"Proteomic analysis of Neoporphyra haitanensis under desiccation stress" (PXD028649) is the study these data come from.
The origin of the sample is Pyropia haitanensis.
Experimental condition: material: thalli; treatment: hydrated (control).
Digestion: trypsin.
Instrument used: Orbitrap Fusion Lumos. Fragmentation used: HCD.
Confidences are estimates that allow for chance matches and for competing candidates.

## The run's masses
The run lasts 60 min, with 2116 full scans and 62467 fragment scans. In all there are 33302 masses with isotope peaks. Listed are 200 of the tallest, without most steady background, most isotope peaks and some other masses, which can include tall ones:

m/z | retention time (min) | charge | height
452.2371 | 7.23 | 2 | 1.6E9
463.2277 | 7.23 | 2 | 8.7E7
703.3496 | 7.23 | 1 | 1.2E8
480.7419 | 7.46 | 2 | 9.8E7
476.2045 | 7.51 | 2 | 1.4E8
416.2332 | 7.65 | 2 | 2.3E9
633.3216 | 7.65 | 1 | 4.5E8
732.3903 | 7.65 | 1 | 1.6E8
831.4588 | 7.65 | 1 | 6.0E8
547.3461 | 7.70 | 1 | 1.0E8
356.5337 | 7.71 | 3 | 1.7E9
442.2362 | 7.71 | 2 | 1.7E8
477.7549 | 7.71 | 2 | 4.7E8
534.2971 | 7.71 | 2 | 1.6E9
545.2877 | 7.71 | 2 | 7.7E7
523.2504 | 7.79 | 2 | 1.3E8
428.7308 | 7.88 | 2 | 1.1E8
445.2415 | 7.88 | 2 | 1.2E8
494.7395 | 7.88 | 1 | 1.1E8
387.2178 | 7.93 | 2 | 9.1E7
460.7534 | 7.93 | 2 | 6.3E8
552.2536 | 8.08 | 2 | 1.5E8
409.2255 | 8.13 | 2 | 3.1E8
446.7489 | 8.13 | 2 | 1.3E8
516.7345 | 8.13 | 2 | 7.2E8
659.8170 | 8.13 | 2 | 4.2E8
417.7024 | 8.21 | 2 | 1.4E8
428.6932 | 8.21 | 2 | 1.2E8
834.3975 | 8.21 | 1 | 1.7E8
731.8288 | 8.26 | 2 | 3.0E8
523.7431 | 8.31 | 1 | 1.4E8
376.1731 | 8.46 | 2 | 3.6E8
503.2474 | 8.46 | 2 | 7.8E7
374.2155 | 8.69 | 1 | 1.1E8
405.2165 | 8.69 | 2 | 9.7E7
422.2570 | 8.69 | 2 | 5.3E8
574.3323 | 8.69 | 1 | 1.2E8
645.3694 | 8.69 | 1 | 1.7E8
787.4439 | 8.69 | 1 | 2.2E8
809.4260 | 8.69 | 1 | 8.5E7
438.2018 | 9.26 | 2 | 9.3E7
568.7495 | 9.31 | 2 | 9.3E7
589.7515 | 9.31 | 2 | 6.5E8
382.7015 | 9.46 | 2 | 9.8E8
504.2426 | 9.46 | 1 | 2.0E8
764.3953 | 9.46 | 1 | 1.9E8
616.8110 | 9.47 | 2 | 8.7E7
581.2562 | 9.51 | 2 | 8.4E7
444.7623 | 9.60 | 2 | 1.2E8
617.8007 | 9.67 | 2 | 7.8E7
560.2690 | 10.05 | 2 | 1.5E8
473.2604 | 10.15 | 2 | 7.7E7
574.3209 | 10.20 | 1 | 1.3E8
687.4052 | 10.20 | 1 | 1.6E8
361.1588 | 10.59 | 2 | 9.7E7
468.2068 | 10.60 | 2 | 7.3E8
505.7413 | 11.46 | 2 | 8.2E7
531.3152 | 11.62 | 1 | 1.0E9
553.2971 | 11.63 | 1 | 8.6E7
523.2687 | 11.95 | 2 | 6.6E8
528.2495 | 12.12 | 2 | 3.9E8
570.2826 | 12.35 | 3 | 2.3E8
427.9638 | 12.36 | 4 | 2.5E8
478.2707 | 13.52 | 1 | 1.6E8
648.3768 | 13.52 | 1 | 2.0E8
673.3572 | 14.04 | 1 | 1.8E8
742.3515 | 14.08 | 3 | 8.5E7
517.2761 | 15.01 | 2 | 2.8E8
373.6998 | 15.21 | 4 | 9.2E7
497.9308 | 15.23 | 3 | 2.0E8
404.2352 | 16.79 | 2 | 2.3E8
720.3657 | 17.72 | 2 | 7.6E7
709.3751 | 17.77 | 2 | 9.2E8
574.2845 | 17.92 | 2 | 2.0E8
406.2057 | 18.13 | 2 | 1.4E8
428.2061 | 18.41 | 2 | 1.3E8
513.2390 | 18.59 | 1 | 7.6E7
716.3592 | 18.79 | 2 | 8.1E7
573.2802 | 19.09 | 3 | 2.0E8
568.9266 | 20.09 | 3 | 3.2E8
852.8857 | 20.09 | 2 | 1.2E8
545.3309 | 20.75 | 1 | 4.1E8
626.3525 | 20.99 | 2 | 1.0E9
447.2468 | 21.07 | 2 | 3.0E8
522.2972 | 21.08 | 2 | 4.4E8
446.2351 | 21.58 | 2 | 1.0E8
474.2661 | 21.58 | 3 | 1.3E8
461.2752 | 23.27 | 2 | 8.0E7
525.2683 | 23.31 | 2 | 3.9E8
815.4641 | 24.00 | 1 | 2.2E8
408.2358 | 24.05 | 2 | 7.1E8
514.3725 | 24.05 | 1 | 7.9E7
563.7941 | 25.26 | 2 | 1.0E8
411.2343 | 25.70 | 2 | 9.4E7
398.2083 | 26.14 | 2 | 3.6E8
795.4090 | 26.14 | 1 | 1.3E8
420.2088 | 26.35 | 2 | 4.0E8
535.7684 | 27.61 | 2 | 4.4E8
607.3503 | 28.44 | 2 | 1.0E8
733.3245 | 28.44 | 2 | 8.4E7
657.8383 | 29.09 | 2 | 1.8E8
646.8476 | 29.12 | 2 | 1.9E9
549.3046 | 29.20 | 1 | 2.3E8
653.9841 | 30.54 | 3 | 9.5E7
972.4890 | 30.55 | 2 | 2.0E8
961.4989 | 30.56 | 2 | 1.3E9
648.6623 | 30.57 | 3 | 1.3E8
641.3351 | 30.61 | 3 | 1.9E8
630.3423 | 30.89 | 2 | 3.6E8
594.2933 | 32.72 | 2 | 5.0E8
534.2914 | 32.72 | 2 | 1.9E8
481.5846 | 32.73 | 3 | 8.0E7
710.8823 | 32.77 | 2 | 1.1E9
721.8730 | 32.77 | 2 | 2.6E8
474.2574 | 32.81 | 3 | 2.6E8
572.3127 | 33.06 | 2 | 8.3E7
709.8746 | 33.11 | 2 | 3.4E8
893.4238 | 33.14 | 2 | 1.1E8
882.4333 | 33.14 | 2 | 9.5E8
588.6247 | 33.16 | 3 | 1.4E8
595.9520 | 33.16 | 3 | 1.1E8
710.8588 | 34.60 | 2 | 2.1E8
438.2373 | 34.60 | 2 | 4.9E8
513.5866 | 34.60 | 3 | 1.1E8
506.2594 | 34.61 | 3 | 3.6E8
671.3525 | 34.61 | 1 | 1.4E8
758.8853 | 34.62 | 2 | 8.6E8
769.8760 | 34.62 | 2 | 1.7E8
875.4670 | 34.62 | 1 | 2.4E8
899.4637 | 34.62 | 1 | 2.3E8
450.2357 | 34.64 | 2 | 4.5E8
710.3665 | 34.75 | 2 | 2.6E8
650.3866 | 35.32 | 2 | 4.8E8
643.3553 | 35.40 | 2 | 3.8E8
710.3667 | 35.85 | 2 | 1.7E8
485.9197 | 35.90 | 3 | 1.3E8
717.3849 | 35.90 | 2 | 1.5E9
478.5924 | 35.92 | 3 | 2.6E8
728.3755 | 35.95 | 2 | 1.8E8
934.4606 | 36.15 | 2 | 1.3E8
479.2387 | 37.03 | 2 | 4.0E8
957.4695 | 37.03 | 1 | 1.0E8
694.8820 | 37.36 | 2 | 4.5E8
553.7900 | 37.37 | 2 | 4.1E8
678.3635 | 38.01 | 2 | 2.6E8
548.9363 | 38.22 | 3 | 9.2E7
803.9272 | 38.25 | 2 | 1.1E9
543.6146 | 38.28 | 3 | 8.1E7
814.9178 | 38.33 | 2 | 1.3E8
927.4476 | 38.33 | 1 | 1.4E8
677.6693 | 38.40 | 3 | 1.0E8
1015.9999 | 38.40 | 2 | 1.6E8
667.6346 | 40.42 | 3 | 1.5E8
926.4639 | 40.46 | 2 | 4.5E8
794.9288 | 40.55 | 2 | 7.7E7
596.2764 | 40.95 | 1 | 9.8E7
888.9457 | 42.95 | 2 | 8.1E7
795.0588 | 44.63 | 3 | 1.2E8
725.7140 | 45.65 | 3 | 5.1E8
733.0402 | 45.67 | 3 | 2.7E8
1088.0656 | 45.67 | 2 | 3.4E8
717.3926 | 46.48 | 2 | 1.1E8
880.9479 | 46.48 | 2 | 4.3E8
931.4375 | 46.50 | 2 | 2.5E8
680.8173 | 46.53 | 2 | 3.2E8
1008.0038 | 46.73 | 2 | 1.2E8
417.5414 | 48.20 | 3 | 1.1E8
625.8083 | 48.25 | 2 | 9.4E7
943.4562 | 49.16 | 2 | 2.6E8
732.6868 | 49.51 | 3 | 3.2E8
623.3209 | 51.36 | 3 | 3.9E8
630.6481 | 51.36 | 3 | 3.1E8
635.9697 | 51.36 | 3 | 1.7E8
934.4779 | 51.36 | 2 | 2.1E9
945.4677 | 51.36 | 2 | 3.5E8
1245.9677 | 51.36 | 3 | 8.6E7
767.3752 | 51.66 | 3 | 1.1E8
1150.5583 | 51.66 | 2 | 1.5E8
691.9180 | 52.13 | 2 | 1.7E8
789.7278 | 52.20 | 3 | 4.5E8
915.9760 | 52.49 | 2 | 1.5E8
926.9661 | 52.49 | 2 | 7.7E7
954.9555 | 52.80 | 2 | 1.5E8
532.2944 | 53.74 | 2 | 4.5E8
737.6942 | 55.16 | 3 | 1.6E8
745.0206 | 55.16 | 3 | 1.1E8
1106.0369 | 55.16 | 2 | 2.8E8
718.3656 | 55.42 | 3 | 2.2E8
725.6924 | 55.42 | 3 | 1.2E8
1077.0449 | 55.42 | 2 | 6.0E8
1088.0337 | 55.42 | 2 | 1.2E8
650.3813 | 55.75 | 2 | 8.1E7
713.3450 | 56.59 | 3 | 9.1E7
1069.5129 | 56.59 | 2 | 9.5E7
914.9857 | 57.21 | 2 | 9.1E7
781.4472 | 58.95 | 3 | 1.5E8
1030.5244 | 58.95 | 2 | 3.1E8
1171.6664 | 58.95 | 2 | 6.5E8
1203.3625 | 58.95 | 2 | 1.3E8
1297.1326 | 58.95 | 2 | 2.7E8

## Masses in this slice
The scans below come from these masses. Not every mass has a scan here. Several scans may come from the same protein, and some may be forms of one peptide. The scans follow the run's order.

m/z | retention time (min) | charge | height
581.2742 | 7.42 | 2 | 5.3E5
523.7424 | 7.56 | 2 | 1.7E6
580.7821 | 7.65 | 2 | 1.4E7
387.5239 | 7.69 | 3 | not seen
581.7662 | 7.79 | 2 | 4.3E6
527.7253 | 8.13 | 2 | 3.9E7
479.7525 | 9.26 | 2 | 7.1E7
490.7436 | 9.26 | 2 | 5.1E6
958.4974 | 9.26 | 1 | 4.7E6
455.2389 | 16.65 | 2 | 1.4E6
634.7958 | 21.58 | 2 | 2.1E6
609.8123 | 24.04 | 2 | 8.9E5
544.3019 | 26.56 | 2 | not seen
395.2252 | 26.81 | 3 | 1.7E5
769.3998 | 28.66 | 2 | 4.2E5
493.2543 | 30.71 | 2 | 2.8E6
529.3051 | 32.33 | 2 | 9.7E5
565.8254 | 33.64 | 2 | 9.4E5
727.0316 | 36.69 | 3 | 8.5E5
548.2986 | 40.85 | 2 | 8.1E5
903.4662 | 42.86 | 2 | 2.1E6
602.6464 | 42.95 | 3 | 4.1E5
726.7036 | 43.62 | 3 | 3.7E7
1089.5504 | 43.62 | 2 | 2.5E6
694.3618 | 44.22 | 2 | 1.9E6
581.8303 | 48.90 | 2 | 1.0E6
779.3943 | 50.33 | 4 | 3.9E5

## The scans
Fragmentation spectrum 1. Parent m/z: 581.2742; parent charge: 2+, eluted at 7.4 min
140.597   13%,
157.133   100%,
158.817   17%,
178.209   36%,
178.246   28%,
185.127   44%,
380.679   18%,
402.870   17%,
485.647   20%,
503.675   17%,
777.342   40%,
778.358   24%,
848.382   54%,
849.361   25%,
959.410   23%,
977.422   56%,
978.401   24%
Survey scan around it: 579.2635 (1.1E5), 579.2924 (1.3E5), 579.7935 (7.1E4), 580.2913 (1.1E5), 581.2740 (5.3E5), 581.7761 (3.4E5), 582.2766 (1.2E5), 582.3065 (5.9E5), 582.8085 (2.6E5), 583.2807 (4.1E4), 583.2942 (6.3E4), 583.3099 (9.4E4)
Sequence: ALEASNGNEEK
Estimated probability: 90%
Ions assigned: 777.342 = y7 | 848.382 = y8 | 977.422 = y9 | 185.127 = b2 | 959.410 = y9-18 | 157.133 = a2

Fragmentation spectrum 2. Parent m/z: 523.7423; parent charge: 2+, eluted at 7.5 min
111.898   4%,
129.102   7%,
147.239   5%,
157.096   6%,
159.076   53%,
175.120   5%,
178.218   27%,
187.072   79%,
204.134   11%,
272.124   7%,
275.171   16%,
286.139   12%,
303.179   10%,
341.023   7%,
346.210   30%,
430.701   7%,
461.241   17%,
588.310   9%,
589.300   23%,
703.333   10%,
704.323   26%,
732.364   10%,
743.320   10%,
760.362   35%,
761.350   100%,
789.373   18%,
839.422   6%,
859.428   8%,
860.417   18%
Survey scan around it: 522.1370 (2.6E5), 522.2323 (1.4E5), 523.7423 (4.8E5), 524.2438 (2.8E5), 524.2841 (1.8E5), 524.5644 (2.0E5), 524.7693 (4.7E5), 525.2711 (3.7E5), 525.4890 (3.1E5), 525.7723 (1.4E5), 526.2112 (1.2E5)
Sequence: unknown

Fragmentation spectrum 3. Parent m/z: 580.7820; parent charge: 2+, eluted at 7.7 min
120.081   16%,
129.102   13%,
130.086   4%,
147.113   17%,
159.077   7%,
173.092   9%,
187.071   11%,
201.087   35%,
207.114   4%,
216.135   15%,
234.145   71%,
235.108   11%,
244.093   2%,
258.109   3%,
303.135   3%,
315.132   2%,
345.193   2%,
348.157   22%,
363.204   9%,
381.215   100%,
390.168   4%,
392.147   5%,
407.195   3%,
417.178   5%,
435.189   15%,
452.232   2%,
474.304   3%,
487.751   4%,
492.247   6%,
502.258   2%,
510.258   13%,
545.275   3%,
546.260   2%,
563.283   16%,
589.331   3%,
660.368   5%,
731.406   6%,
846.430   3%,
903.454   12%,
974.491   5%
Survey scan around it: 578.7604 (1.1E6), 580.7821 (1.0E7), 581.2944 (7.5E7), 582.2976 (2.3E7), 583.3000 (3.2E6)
Sequence: DAAGDAADAAGKK
Estimated probability: 99%
Ions assigned: 147.113 = y1 | 474.304 = y5 | 589.331 = y6 | 660.368 = y7 | 731.406 = y8 | 846.430 = y9 | 903.454 = y10 | 452.232 = y10(2+) | 974.491 = y11 | 487.751 = y11(2+) | 187.071 = b2 | 258.109 = b3 | 315.132 = b4 | 129.102 = y1-18 | 130.086 = y1-17 | 159.077 = a2

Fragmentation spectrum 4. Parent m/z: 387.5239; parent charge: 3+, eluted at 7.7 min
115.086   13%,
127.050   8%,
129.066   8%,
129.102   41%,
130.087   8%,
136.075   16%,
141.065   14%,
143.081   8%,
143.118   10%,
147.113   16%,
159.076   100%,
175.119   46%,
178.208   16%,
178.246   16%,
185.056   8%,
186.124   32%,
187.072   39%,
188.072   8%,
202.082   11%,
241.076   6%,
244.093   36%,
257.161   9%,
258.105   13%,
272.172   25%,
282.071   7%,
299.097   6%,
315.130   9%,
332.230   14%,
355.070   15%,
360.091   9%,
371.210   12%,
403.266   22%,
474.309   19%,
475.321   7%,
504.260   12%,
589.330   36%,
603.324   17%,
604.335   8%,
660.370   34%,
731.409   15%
Same neutral mass as scan 3, in a different charge state and at about the same time. Recurring here: that scan's b2, b3, b4, y1, y5, y6, y7 and y8.
Sequence: DAAGDAADAAGKK
Estimated probability: 99%
Ions assigned: 147.113 = y1 | 332.230 = y3 | 403.266 = y4 | 474.309 = y5 | 589.330 = y6 | 660.370 = y7 | 731.409 = y8 | 187.072 = b2 | 258.105 = b3 | 315.130 = b4 | 129.102 = y1-18 | 130.087 = y1-17 | 159.076 = a2 | 115.086 = int. AA-28 | 129.066 = int. AG | 143.081 = int. AA | 186.124 = int. GK | 244.093 = int. AGD | 257.161 = int. AGK

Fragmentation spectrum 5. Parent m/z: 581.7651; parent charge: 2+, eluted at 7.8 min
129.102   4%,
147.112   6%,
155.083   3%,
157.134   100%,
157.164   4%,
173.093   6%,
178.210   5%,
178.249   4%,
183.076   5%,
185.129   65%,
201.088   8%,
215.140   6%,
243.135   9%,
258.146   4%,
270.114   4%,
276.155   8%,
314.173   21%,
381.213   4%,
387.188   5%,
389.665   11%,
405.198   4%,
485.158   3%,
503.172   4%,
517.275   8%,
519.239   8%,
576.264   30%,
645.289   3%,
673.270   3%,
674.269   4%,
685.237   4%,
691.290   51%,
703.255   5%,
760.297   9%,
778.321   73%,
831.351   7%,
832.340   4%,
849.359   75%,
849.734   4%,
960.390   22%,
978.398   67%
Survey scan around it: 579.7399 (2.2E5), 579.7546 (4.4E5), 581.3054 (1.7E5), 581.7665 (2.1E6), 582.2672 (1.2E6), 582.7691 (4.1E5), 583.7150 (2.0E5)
Against scan 1, this peptide measures about 0.98 Da heavier. Recurring here: scan 1's b2. Moved by the same mass: scan 1's y7 to 778.321, y8 to 849.359, y9 to 978.398.
Sequence: ALEASN[Deamidated]GNEEK
Estimated probability: 99%
Ions assigned: 147.112 = y1 | 276.155 = y2 | 405.198 = y3 | 519.239 = y4 | 576.264 = y5 | 691.290 = y6 | 778.321 = y7 | 389.665 = y7(2+) | 849.359 = y8 | 978.398 = y9 | 185.129 = b2 | 314.173 = b3 | 129.102 = y1-18 | 258.146 = y2-18 | 387.188 = y3-18 | 674.269 = y6-17 | 831.351 = y8-18 | 832.340 = y8-17 | 960.390 = y9-18 | 157.134 = a2 | 173.093 = int. EA-28 | 183.076 = int. EA-18 | 201.088 = int. EA | 215.140 = int. LE-28 | 243.135 = int. LE

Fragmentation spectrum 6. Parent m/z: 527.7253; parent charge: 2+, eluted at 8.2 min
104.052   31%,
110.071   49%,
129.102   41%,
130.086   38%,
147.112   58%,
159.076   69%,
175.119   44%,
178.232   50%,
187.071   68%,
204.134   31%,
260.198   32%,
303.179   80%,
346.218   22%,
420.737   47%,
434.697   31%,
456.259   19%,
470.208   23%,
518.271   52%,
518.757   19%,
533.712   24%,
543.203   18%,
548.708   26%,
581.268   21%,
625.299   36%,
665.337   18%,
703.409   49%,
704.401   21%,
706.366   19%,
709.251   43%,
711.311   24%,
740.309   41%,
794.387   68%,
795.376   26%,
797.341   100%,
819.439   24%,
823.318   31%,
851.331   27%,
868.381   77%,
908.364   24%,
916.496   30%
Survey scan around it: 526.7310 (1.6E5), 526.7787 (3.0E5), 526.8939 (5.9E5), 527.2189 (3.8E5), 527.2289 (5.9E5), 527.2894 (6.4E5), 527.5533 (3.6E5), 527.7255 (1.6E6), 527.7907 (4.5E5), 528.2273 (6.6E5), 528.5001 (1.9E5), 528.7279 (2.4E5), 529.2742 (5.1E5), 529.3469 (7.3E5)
Relative to scan 3, this peptide measures about 106.11 Da lighter. Shared peaks include that scan's b2 and y1. Shifted by that mass, divided by the ion's charge: that scan's y8 to 625.299 (y7 here), y9 to 740.309 (y8 here), y10 to 797.341 (y9 here), y11 to 868.381 (y10 here), y11(2+) to 434.697 (y10(2+) here).
Sequence: DAAGDAADAAGK + a sodium ion in place of a proton (+21.982 Da) (site open)
Estimated probability: 90%
Ions assigned: 147.112 = y1 | 204.134 = y2 | 625.299 = y7 | 740.309 = y8 | 797.341 = y9 | 868.381 = y10 | 434.697 = y10(2+) | 470.208 = y11(2+) | 187.071 = b2 | 709.251 = b8 | 129.102 = y1-18 | 130.086 = y1-17 | 159.076 = a2

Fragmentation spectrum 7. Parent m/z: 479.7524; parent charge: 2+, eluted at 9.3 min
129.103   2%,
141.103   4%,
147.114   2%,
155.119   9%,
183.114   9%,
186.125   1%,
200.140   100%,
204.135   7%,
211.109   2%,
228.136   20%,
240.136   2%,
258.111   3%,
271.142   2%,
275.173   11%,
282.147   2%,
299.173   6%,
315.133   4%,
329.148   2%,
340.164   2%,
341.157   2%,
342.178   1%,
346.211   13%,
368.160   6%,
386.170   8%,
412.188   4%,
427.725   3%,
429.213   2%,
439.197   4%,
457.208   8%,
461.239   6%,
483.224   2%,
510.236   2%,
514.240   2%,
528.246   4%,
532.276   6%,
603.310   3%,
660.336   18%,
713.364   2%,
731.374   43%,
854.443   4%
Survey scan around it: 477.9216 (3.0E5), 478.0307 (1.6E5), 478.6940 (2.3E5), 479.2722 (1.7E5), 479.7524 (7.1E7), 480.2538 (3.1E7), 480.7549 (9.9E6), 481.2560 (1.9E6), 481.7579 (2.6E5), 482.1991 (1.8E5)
Sequence: NIAGAADAAGK
Estimated probability: 99%
Ions assigned: 147.114 = y1 | 204.135 = y2 | 275.173 = y3 | 346.211 = y4 | 461.239 = y5 | 532.276 = y6 | 603.310 = y7 | 660.336 = y8 | 731.374 = y9 | 228.136 = b2 | 299.173 = b3 | 129.103 = y1-18 | 186.125 = y2-18 | 713.364 = y9-18 | 211.109 = b2-17 | 282.147 = b3-17 | 200.140 = a2 | 258.111 = int. AAD | 271.142 = int. AGAA | 315.133 = int. GAAD | 329.148 = int. AADA

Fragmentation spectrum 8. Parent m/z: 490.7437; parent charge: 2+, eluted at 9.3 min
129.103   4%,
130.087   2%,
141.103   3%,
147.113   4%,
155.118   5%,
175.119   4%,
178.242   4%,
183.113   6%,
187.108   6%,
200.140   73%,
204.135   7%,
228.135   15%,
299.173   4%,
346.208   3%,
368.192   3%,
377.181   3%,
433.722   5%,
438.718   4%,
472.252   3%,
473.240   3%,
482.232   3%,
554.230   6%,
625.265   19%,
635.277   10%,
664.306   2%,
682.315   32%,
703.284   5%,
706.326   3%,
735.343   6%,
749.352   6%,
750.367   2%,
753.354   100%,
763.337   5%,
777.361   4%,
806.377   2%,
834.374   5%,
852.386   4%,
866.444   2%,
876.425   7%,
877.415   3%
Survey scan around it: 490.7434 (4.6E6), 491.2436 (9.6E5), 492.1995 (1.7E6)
Against scan 7, this peptide measures about 21.98 Da heavier. Shared peaks include that scan's b2, b3, y1, y2 and y4. Moved by the same mass: scan 7's y8 to 682.315, y9 to 753.354.
Sequence: NIAGAADAAGK + a sodium ion in place of a proton (+21.982 Da) (site open)
Estimated probability: 90%
Ions assigned: 147.113 = y1 | 204.135 = y2 | 346.208 = y4 | 682.315 = y8 | 753.354 = y9 | 377.181 = y9(2+) | 866.444 = y10 | 433.722 = y10(2+) | 228.135 = b2 | 299.173 = b3 | 635.277 = b7 | 706.326 = b8 | 777.361 = b9 | 834.374 = b10 | 129.103 = y1-18 | 130.087 = y1-17 | 187.108 = y2-17 | 664.306 = y8-18 | 735.343 = y9-18 | 200.140 = a2 | 806.377 = a10 | 482.232 = parent-17(2+)

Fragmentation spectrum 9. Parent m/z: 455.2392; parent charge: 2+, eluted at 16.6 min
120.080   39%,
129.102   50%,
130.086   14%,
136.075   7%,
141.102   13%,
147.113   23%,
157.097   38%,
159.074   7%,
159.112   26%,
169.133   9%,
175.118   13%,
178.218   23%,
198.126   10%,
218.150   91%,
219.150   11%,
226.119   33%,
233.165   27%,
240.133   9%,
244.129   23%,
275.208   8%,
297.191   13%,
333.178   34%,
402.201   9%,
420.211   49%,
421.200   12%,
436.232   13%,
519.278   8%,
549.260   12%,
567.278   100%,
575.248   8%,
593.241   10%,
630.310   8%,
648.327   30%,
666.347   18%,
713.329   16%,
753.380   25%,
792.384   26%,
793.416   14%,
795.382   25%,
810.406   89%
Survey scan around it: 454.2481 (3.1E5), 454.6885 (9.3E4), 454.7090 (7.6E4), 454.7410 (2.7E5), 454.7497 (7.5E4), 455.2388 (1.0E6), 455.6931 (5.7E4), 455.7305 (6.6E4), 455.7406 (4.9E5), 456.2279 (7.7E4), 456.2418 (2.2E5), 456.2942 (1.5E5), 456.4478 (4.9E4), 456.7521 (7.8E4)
Sequence: VGSVFSN[Deamidated]AK
Estimated probability: 99%
Ions assigned: 147.113 = y1 | 218.150 = y2 | 333.178 = y3 | 420.211 = y4 | 567.278 = y5 | 666.347 = y6 | 753.380 = y7 | 810.406 = y8 | 157.097 = b2 | 244.129 = b3 | 130.086 = y1-17 | 402.201 = y4-18 | 549.260 = y5-18 | 792.384 = y8-18 | 226.119 = b3-18 | 129.102 = a2 | 120.080 = imm. F

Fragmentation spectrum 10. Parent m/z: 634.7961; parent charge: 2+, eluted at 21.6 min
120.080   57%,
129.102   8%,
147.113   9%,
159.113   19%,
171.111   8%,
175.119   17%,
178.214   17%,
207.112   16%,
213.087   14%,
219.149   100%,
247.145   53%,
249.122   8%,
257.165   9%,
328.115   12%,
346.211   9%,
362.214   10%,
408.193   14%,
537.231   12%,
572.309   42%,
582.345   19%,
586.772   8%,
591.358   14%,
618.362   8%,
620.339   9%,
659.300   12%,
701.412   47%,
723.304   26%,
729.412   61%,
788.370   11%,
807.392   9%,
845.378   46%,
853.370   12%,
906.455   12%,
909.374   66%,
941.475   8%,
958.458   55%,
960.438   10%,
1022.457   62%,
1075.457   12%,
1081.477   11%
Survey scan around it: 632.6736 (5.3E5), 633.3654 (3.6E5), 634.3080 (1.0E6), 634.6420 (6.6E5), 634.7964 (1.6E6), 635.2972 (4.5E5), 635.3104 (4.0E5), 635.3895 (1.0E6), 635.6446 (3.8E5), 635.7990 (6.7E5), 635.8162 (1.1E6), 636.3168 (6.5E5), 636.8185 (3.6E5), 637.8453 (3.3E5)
Sequence: FVLGEGEENM[Oxidation]K
Estimated probability: 99%
Ions assigned: 147.113 = y1 | 408.193 = y3 | 537.231 = y4 | 723.304 = y6 | 909.374 = y8 | 1022.457 = y9 | 247.145 = b2 | 129.102 = y1-18 | 659.300 = y6-64 | 219.149 = a2 | 120.080 = imm. F

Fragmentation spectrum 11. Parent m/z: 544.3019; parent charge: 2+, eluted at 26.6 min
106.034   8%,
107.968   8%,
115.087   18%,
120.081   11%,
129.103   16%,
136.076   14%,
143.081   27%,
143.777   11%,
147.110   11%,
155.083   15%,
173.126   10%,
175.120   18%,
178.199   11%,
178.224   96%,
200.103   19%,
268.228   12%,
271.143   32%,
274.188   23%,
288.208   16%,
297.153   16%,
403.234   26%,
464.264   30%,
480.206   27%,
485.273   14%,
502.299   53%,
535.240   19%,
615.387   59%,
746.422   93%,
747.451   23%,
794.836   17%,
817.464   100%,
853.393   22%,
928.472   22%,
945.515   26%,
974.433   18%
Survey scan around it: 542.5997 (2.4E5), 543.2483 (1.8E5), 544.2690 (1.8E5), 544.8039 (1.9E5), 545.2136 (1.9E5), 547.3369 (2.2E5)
Sequence: AAQAMIVEVR
Estimated probability: 99%
Ions assigned: 175.120 = y1 | 274.188 = y2 | 403.234 = y3 | 502.299 = y4 | 615.387 = y5 | 746.422 = y6 | 817.464 = y7 | 945.515 = y8 | 143.081 = b2 | 271.143 = b3 | 485.273 = y4-17 | 464.264 = y8-18(2+) | 115.087 = a2 | 200.103 = int. AQ

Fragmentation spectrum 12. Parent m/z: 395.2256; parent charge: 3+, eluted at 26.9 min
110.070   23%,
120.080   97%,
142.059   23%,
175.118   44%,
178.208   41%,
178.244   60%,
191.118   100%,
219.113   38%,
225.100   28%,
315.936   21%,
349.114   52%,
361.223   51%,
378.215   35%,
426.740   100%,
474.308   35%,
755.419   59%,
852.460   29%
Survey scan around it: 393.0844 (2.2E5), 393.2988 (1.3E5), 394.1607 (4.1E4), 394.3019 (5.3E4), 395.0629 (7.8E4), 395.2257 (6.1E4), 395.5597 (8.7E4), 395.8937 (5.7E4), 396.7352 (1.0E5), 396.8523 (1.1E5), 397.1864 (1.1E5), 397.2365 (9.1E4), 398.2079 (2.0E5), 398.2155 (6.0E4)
Sequence: AFLPGSHISVR
Estimated probability: 99%
Ions assigned: 175.118 = y1 | 361.223 = y3 | 474.308 = y4 | 755.419 = y7 | 378.215 = y7(2+) | 852.460 = y8 | 426.740 = y8(2+) | 219.113 = b2 | 191.118 = a2 | 225.100 = int. SH | 110.070 = imm. H | 120.080 = imm. F

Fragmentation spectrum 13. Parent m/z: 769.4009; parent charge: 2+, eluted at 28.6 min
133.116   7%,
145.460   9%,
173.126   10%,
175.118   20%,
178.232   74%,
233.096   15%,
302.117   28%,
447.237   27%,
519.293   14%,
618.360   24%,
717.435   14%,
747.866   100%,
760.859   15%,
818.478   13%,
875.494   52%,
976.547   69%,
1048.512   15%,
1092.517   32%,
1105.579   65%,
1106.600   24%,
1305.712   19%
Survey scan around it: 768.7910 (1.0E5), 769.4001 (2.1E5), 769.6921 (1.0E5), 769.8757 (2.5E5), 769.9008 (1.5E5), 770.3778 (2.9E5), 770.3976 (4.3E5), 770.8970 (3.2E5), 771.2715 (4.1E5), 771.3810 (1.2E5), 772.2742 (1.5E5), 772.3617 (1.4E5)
Sequence: MTSLETGTVVSGTVR
Estimated probability: 99%
Ions assigned: 175.118 = y1 | 519.293 = y5 | 618.360 = y6 | 717.435 = y7 | 818.478 = y8 | 875.494 = y9 | 976.547 = y10 | 1105.579 = y11 | 1305.712 = y13 | 233.096 = b2 | 302.117 = b3-18

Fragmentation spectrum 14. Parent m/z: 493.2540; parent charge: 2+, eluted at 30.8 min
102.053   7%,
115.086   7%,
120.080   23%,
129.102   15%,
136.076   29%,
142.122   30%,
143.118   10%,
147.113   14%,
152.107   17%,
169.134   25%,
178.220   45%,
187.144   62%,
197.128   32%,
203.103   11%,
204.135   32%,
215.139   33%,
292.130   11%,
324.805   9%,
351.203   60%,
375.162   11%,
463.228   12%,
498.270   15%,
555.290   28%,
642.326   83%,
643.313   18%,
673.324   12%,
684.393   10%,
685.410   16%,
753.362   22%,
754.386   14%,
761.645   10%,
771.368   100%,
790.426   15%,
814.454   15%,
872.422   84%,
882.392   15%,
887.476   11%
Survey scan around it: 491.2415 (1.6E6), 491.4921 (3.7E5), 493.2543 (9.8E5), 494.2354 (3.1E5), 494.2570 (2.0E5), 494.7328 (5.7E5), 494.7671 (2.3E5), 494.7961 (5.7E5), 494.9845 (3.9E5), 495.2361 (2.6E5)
Sequence: LTESGFFGK
Estimated probability: 99%
Ions assigned: 147.113 = y1 | 204.135 = y2 | 351.203 = y3 | 498.270 = y4 | 555.290 = y5 | 642.326 = y6 | 771.368 = y7 | 872.422 = y8 | 215.139 = b2 | 129.102 = y1-18 | 753.362 = y7-18 | 197.128 = b2-18 | 187.144 = a2 | 292.130 = int. SGF | 120.080 = imm. F

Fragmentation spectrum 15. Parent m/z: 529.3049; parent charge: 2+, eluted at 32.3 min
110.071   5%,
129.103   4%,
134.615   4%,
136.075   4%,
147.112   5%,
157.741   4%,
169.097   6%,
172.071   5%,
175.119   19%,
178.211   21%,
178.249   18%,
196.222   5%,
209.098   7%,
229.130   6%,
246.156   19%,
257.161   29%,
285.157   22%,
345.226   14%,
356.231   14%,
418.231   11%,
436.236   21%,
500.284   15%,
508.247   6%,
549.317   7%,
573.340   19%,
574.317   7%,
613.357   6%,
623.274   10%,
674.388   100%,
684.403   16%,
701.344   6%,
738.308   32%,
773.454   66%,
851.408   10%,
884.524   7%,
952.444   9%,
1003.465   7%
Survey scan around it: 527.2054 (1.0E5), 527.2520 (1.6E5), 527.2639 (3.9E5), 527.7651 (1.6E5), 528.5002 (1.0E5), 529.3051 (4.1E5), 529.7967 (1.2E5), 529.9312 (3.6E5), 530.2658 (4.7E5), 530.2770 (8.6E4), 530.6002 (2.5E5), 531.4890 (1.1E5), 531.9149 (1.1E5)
Sequence: GGGLVTVEGLR
Estimated probability: 95%
Ions assigned: 175.119 = y1 | 345.226 = y3 | 573.340 = y5 | 674.388 = y6 | 773.454 = y7 | 172.071 = b3 | 285.157 = b4 | 257.161 = a4

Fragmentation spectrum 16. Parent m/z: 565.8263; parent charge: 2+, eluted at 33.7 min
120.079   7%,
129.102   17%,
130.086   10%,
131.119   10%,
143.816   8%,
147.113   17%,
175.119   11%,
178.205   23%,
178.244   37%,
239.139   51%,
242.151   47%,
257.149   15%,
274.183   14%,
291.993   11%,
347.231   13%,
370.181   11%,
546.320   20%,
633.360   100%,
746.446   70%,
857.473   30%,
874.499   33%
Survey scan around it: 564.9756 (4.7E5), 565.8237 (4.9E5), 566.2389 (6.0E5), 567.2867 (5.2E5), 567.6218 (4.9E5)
Sequence: [Acetyl]-TLQISAQTVK
Estimated probability: 99%
Ions assigned: 147.113 = y1 | 347.231 = y3 | 546.320 = y5 | 633.360 = y6 | 746.446 = y7 | 874.499 = y8 | 257.149 = b2 | 129.102 = y1-18 | 130.086 = y1-17 | 857.473 = y8-17 | 239.139 = b2-18 | 242.151 = int. LQ

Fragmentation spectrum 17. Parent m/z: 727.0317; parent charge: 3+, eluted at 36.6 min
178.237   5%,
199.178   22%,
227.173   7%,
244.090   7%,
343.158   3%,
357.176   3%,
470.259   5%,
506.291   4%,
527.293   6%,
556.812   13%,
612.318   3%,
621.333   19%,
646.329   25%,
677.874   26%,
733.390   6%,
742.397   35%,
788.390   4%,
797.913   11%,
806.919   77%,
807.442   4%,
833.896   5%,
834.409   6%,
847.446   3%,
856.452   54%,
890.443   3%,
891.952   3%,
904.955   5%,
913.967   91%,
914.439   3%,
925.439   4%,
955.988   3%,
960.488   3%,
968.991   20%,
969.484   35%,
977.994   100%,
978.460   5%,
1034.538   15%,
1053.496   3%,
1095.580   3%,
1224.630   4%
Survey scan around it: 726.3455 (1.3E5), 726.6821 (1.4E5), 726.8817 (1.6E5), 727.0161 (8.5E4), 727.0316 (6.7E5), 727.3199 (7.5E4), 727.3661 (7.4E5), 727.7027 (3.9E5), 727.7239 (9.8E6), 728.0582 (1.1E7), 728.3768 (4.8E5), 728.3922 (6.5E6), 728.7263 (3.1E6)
Sequence: IGQTLN[Deamidated]DAAAAVQHGAAELGDR
Estimated probability: 70%
Ions assigned: 788.390 = y8 | 925.439 = y9 | 1053.496 = y10 | 612.318 = y12(2+) | 833.896 = y17(2+) | 890.443 = y18(2+) | 357.176 = y7-18(2+)

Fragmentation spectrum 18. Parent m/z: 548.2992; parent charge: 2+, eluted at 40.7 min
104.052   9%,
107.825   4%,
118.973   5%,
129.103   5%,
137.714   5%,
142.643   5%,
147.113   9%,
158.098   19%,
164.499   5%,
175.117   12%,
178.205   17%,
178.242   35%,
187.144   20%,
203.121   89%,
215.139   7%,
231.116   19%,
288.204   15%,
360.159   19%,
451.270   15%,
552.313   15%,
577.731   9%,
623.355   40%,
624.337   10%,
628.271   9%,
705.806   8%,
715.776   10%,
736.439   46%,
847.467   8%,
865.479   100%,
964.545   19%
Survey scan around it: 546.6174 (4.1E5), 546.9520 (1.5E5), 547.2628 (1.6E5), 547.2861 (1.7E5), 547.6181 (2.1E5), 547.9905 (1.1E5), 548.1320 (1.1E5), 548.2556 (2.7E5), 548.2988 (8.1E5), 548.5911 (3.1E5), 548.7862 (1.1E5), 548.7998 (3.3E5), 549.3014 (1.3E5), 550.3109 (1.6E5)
Sequence: MVEIATYIR
Estimated probability: 65%
Other contenders: MVELATYIR (30%)
Mass alone cannot separate the I and L versions.
Ions assigned for the leading candidate: 175.117 = y1 | 288.204 = y2 | 451.270 = y3 | 552.313 = y4 | 623.355 = y5 | 736.439 = y6 | 865.479 = y7 | 964.545 = y8 | 231.116 = b2 | 360.159 = b3 | 847.467 = y7-18 | 203.121 = a2 | 104.052 = imm. M

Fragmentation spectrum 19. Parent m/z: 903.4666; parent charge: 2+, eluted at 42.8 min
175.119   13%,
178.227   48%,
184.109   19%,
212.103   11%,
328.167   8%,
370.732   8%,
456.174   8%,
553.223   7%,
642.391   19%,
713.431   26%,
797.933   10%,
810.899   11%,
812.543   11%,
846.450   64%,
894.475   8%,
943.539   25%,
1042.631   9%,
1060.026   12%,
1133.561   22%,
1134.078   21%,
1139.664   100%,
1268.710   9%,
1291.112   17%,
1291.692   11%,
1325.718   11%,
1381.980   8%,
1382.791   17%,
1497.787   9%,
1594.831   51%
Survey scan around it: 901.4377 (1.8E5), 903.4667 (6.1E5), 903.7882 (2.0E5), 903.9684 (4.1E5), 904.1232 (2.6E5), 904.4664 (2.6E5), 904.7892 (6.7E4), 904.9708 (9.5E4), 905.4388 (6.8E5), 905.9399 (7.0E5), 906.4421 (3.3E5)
Sequence: NPPDGGEPVMVAPLVSAR
Estimated probability: 99%
Ions assigned: 175.119 = y1 | 642.391 = y6 | 713.431 = y7 | 943.539 = y9 | 1139.664 = y11 | 1268.710 = y12 | 1325.718 = y13 | 1497.787 = y15 | 1594.831 = y16 | 846.450 = y17(2+) | 212.103 = b2 | 184.109 = a2 | 894.475 = parent-18(2+) | 328.167 = int. PVM | 456.174 = int. PDGGE | 553.223 = int. PPDGGE

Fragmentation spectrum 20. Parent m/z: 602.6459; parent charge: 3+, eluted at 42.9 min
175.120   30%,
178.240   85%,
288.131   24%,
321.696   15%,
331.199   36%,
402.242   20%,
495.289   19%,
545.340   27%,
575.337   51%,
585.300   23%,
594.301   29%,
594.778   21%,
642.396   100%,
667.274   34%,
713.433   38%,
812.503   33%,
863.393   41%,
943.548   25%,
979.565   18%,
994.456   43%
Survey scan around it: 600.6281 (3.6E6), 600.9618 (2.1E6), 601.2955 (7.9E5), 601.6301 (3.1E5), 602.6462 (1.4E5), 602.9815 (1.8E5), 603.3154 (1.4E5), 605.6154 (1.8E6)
The same neutral mass as scan 19, at another charge and at about the same time. Shared peaks include scan 19's y1, y6, y7 and y9.
Sequence: NPPDGGEPVMVAPLVSAR
Estimated probability: 90%
Ions assigned: 175.120 = y1 | 545.340 = y5 | 642.396 = y6 | 713.433 = y7 | 812.503 = y8 | 943.548 = y9 | 667.274 = b7 | 863.393 = b9

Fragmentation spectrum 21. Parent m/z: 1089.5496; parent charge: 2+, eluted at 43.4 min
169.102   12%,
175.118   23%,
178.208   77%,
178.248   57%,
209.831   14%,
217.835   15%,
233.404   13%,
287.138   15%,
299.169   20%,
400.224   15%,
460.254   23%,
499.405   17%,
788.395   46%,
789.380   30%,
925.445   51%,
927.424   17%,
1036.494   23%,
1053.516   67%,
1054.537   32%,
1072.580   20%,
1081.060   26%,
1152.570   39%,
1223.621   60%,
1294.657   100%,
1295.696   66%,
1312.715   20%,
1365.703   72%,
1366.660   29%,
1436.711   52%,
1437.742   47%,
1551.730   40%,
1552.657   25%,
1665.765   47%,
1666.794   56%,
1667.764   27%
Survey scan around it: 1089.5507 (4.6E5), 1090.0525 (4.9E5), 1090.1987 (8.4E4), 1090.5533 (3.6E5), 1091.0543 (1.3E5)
Sequence: IGQTLNDAAAAVQHGAAELGDR
Estimated probability: 99%
Ions assigned: 175.118 = y1 | 460.254 = y4 | 788.395 = y8 | 925.445 = y9 | 1053.516 = y10 | 1152.570 = y11 | 1223.621 = y12 | 1294.657 = y13 | 1365.703 = y14 | 1436.711 = y15 | 1551.730 = y16 | 1665.765 = y17 | 299.169 = b3 | 400.224 = b4 | 1036.494 = y10-17

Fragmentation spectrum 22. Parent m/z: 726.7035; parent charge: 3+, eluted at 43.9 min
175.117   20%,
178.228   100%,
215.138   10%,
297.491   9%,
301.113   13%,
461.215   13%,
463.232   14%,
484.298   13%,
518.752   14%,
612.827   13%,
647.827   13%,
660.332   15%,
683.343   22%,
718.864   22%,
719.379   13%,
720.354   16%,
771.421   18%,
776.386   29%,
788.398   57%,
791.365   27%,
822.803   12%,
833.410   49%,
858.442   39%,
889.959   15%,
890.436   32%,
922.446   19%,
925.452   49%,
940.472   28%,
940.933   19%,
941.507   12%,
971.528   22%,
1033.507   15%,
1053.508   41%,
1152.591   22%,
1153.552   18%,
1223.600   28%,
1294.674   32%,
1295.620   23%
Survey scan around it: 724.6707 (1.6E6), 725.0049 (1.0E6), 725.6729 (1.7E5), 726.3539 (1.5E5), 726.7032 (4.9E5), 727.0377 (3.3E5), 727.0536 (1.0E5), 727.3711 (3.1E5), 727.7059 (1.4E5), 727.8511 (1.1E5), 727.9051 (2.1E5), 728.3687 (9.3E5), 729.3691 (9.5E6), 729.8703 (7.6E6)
Same neutral mass as scan 21, at another charge. Recurring here: that scan's y1, y8, y9, y10, y11, y12 and y13.
Sequence: IGQTLNDAAAAVQHGAAELGDR
Estimated probability: 99%
Ions assigned: 175.117 = y1 | 660.332 = y6 | 788.398 = y8 | 925.452 = y9 | 463.232 = y9(2+) | 1053.508 = y10 | 1152.591 = y11 | 1223.600 = y12 | 1294.674 = y13 | 647.827 = y13(2+) | 683.343 = y14(2+) | 718.864 = y15(2+) | 776.386 = y16(2+) | 833.410 = y17(2+) | 889.959 = y18(2+) | 940.472 = y19(2+) | 518.752 = y10-17(2+) | 215.138 = int. TL | 301.113 = int. NDA

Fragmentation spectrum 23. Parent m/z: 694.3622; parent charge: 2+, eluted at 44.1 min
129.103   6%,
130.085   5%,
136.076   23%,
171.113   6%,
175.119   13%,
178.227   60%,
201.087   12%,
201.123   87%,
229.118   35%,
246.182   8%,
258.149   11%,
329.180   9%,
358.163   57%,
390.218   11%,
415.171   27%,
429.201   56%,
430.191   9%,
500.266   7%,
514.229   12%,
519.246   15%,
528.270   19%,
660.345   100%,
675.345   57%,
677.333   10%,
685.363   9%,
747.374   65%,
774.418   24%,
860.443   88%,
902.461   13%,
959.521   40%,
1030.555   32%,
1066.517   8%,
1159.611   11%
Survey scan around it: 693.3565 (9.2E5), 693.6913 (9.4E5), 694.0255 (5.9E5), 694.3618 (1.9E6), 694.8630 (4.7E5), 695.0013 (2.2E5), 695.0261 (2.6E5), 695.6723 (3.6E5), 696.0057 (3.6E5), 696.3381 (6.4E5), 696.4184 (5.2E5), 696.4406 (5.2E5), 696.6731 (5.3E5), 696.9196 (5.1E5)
Sequence: DIEAVLSPGMEVK
Estimated probability: 99%
Ions assigned: 246.182 = y2 | 660.345 = y6 | 747.374 = y7 | 860.443 = y8 | 959.521 = y9 | 1030.555 = y10 | 1159.611 = y11 | 229.118 = b2 | 358.163 = b3 | 429.201 = b4 | 528.270 = b5 | 129.103 = y1-18 | 130.085 = y1-17 | 201.123 = a2 | 685.363 = parent-18(2+) | 171.113 = int. AV | 201.087 = int. EA

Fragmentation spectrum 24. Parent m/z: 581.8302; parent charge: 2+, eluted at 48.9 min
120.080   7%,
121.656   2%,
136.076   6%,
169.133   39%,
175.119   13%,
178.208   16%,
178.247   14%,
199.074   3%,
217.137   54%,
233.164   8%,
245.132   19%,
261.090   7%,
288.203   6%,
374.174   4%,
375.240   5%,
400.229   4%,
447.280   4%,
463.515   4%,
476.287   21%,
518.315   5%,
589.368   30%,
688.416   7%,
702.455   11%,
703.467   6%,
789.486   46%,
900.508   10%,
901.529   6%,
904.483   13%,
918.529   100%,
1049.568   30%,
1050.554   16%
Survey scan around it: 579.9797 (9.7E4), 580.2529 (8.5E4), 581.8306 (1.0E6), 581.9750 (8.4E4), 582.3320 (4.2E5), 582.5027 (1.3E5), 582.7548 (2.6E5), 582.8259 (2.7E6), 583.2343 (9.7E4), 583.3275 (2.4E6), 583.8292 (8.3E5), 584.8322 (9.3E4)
Sequence: IMESLLTSLR
Estimated probability: 99%
Ions assigned: 175.119 = y1 | 288.203 = y2 | 375.240 = y3 | 476.287 = y4 | 589.368 = y5 | 702.455 = y6 | 789.486 = y7 | 918.529 = y8 | 1049.568 = y9 | 245.132 = b2 | 374.174 = b3 | 900.508 = y8-18 | 217.137 = a2 | 261.090 = int. ME

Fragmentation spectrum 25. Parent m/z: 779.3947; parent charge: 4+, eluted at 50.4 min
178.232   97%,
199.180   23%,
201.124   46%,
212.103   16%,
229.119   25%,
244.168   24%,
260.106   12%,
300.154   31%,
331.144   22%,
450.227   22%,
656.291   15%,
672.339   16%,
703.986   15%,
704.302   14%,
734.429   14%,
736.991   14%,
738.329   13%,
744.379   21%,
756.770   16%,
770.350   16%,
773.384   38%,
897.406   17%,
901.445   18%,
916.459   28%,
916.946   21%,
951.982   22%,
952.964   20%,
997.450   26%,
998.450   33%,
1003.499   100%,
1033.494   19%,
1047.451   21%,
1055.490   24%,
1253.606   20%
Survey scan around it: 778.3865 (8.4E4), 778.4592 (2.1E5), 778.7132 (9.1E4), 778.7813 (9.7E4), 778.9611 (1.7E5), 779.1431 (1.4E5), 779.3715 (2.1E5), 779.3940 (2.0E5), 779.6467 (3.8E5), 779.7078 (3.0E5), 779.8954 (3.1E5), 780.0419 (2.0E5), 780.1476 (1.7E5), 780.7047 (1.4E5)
Sequence: DIAMQIAASPNVAYVSTQHIPDEVISSEK at M+1
Estimated probability: 90%
Ions assigned: 450.227 = y4 | 1003.499 = y9 | 916.459 = y16(2+) | 951.982 = y17(2+) | 229.119 = b2 | 300.154 = b3 | 672.339 = b6 | 901.445 = b9 | 201.124 = a2 | 331.144 = int. AMQ

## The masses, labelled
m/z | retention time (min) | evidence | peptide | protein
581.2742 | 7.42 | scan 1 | ALEASNGNEEK | tsf
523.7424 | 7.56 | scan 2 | unknown | -
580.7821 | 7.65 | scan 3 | DAAGDAADAAGKK | Uncharacterized protein (A0ACC3C6P9)
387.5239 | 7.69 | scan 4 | DAAGDAADAAGKK | Uncharacterized protein (A0ACC3C6P9)
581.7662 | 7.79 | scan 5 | ALEASN[Deamidated]GNEEK | tsf
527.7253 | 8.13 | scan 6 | DAAGDAADAAGK with a sodium ion in place of a proton (+21.982 Da); the site is not settled | Uncharacterized protein (A0ACC3C6P9)
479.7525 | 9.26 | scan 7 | NIAGAADAAGK | Uncharacterized protein (A0ACC3C6P9)
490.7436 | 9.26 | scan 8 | NIAGAADAAGK and a sodium ion in place of a proton (+21.982 Da), position not fixed by the fragments | Uncharacterized protein (A0ACC3C6P9)
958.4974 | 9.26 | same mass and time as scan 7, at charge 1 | NIAGAADAAGK | Uncharacterized protein (A0ACC3C6P9)
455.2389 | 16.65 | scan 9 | VGSVFSN[Deamidated]AK | Uncharacterized protein (A0ACC3C6P9)
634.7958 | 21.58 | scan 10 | FVLGEGEENM[Oxidation]K | tsf
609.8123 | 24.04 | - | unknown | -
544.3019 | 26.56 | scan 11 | AAQAMIVEVR | Uncharacterized protein (A0ACC3BQM9)
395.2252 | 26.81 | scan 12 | AFLPGSHISVR | Uncharacterized protein (A0ACC3BYQ8)
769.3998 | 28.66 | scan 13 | MTSLETGTVVSGTVR | Uncharacterized protein (A0ACC3BYQ8)
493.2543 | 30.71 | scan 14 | LTESGFFGK | Uncharacterized protein (A0ACC3BQM9)
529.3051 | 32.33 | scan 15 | GGGLVTVEGLR | Uncharacterized protein (A0ACC3BYQ8)
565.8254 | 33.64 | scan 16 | [Acetyl]-TLQISAQTVK | tsf
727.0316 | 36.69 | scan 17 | IGQTLN[Deamidated]DAAAAVQHGAAELGDR (uncertain) | Uncharacterized protein (A0ACC3C6P9), if the peptide is right
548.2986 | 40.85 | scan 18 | MVEIATYIR (I or L uncertain) | Uncharacterized protein (A0ACC3BQM9)
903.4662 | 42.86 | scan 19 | NPPDGGEPVMVAPLVSAR | Uncharacterized protein (A0ACC3BQM9)
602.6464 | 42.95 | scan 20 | NPPDGGEPVMVAPLVSAR | Uncharacterized protein (A0ACC3BQM9)
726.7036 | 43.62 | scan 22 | IGQTLNDAAAAVQHGAAELGDR | Uncharacterized protein (A0ACC3C6P9)
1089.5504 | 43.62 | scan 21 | IGQTLNDAAAAVQHGAAELGDR | Uncharacterized protein (A0ACC3C6P9)
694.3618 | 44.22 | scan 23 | DIEAVLSPGMEVK | Uncharacterized protein (A0ACC3BYQ8)
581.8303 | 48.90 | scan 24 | IMESLLTSLR | Uncharacterized protein (A0ACC3BQM9)
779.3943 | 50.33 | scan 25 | DIAMQIAASPNVAYVSTQHIPDEVISSEK at M+1 | tsf

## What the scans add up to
- Scans 1, 5, 10, 16 and 25: 4 peptides of Multifunctional fusion protein (tsf, M9PRZ8, Pyropia haitanensis). These scans cover residues 2-11, 27-37, 98-126 and 196-206 of its 220 residues.
- Scans 3, 4, 6, 7, 8, 9, 21 and 22: 5 peptides of Uncharacterized protein (I4F81_008190, A0ACC3C6P9, Pyropia yezoensis). These scans cover residues 4-34, 58-68 and 126-138 of its 372 residues. Scan 17 may belong here too.
- Scans 11, 14, 18, 19, 20 and 24: 5 peptides of Uncharacterized protein (I4F81_002885, A0ACC3BQM9, Pyropia yezoensis). These scans cover residues 147-155, 448-457, 760-769, 858-866 and 988-1005 of its 1074 residues.
- Scans 12, 13, 15 and 23: 4 peptides of Uncharacterized protein (I4F81_005447, A0ACC3BYQ8, Pyropia yezoensis). These scans cover residues 192-213, 252-266 and 296-308 of its 416 residues.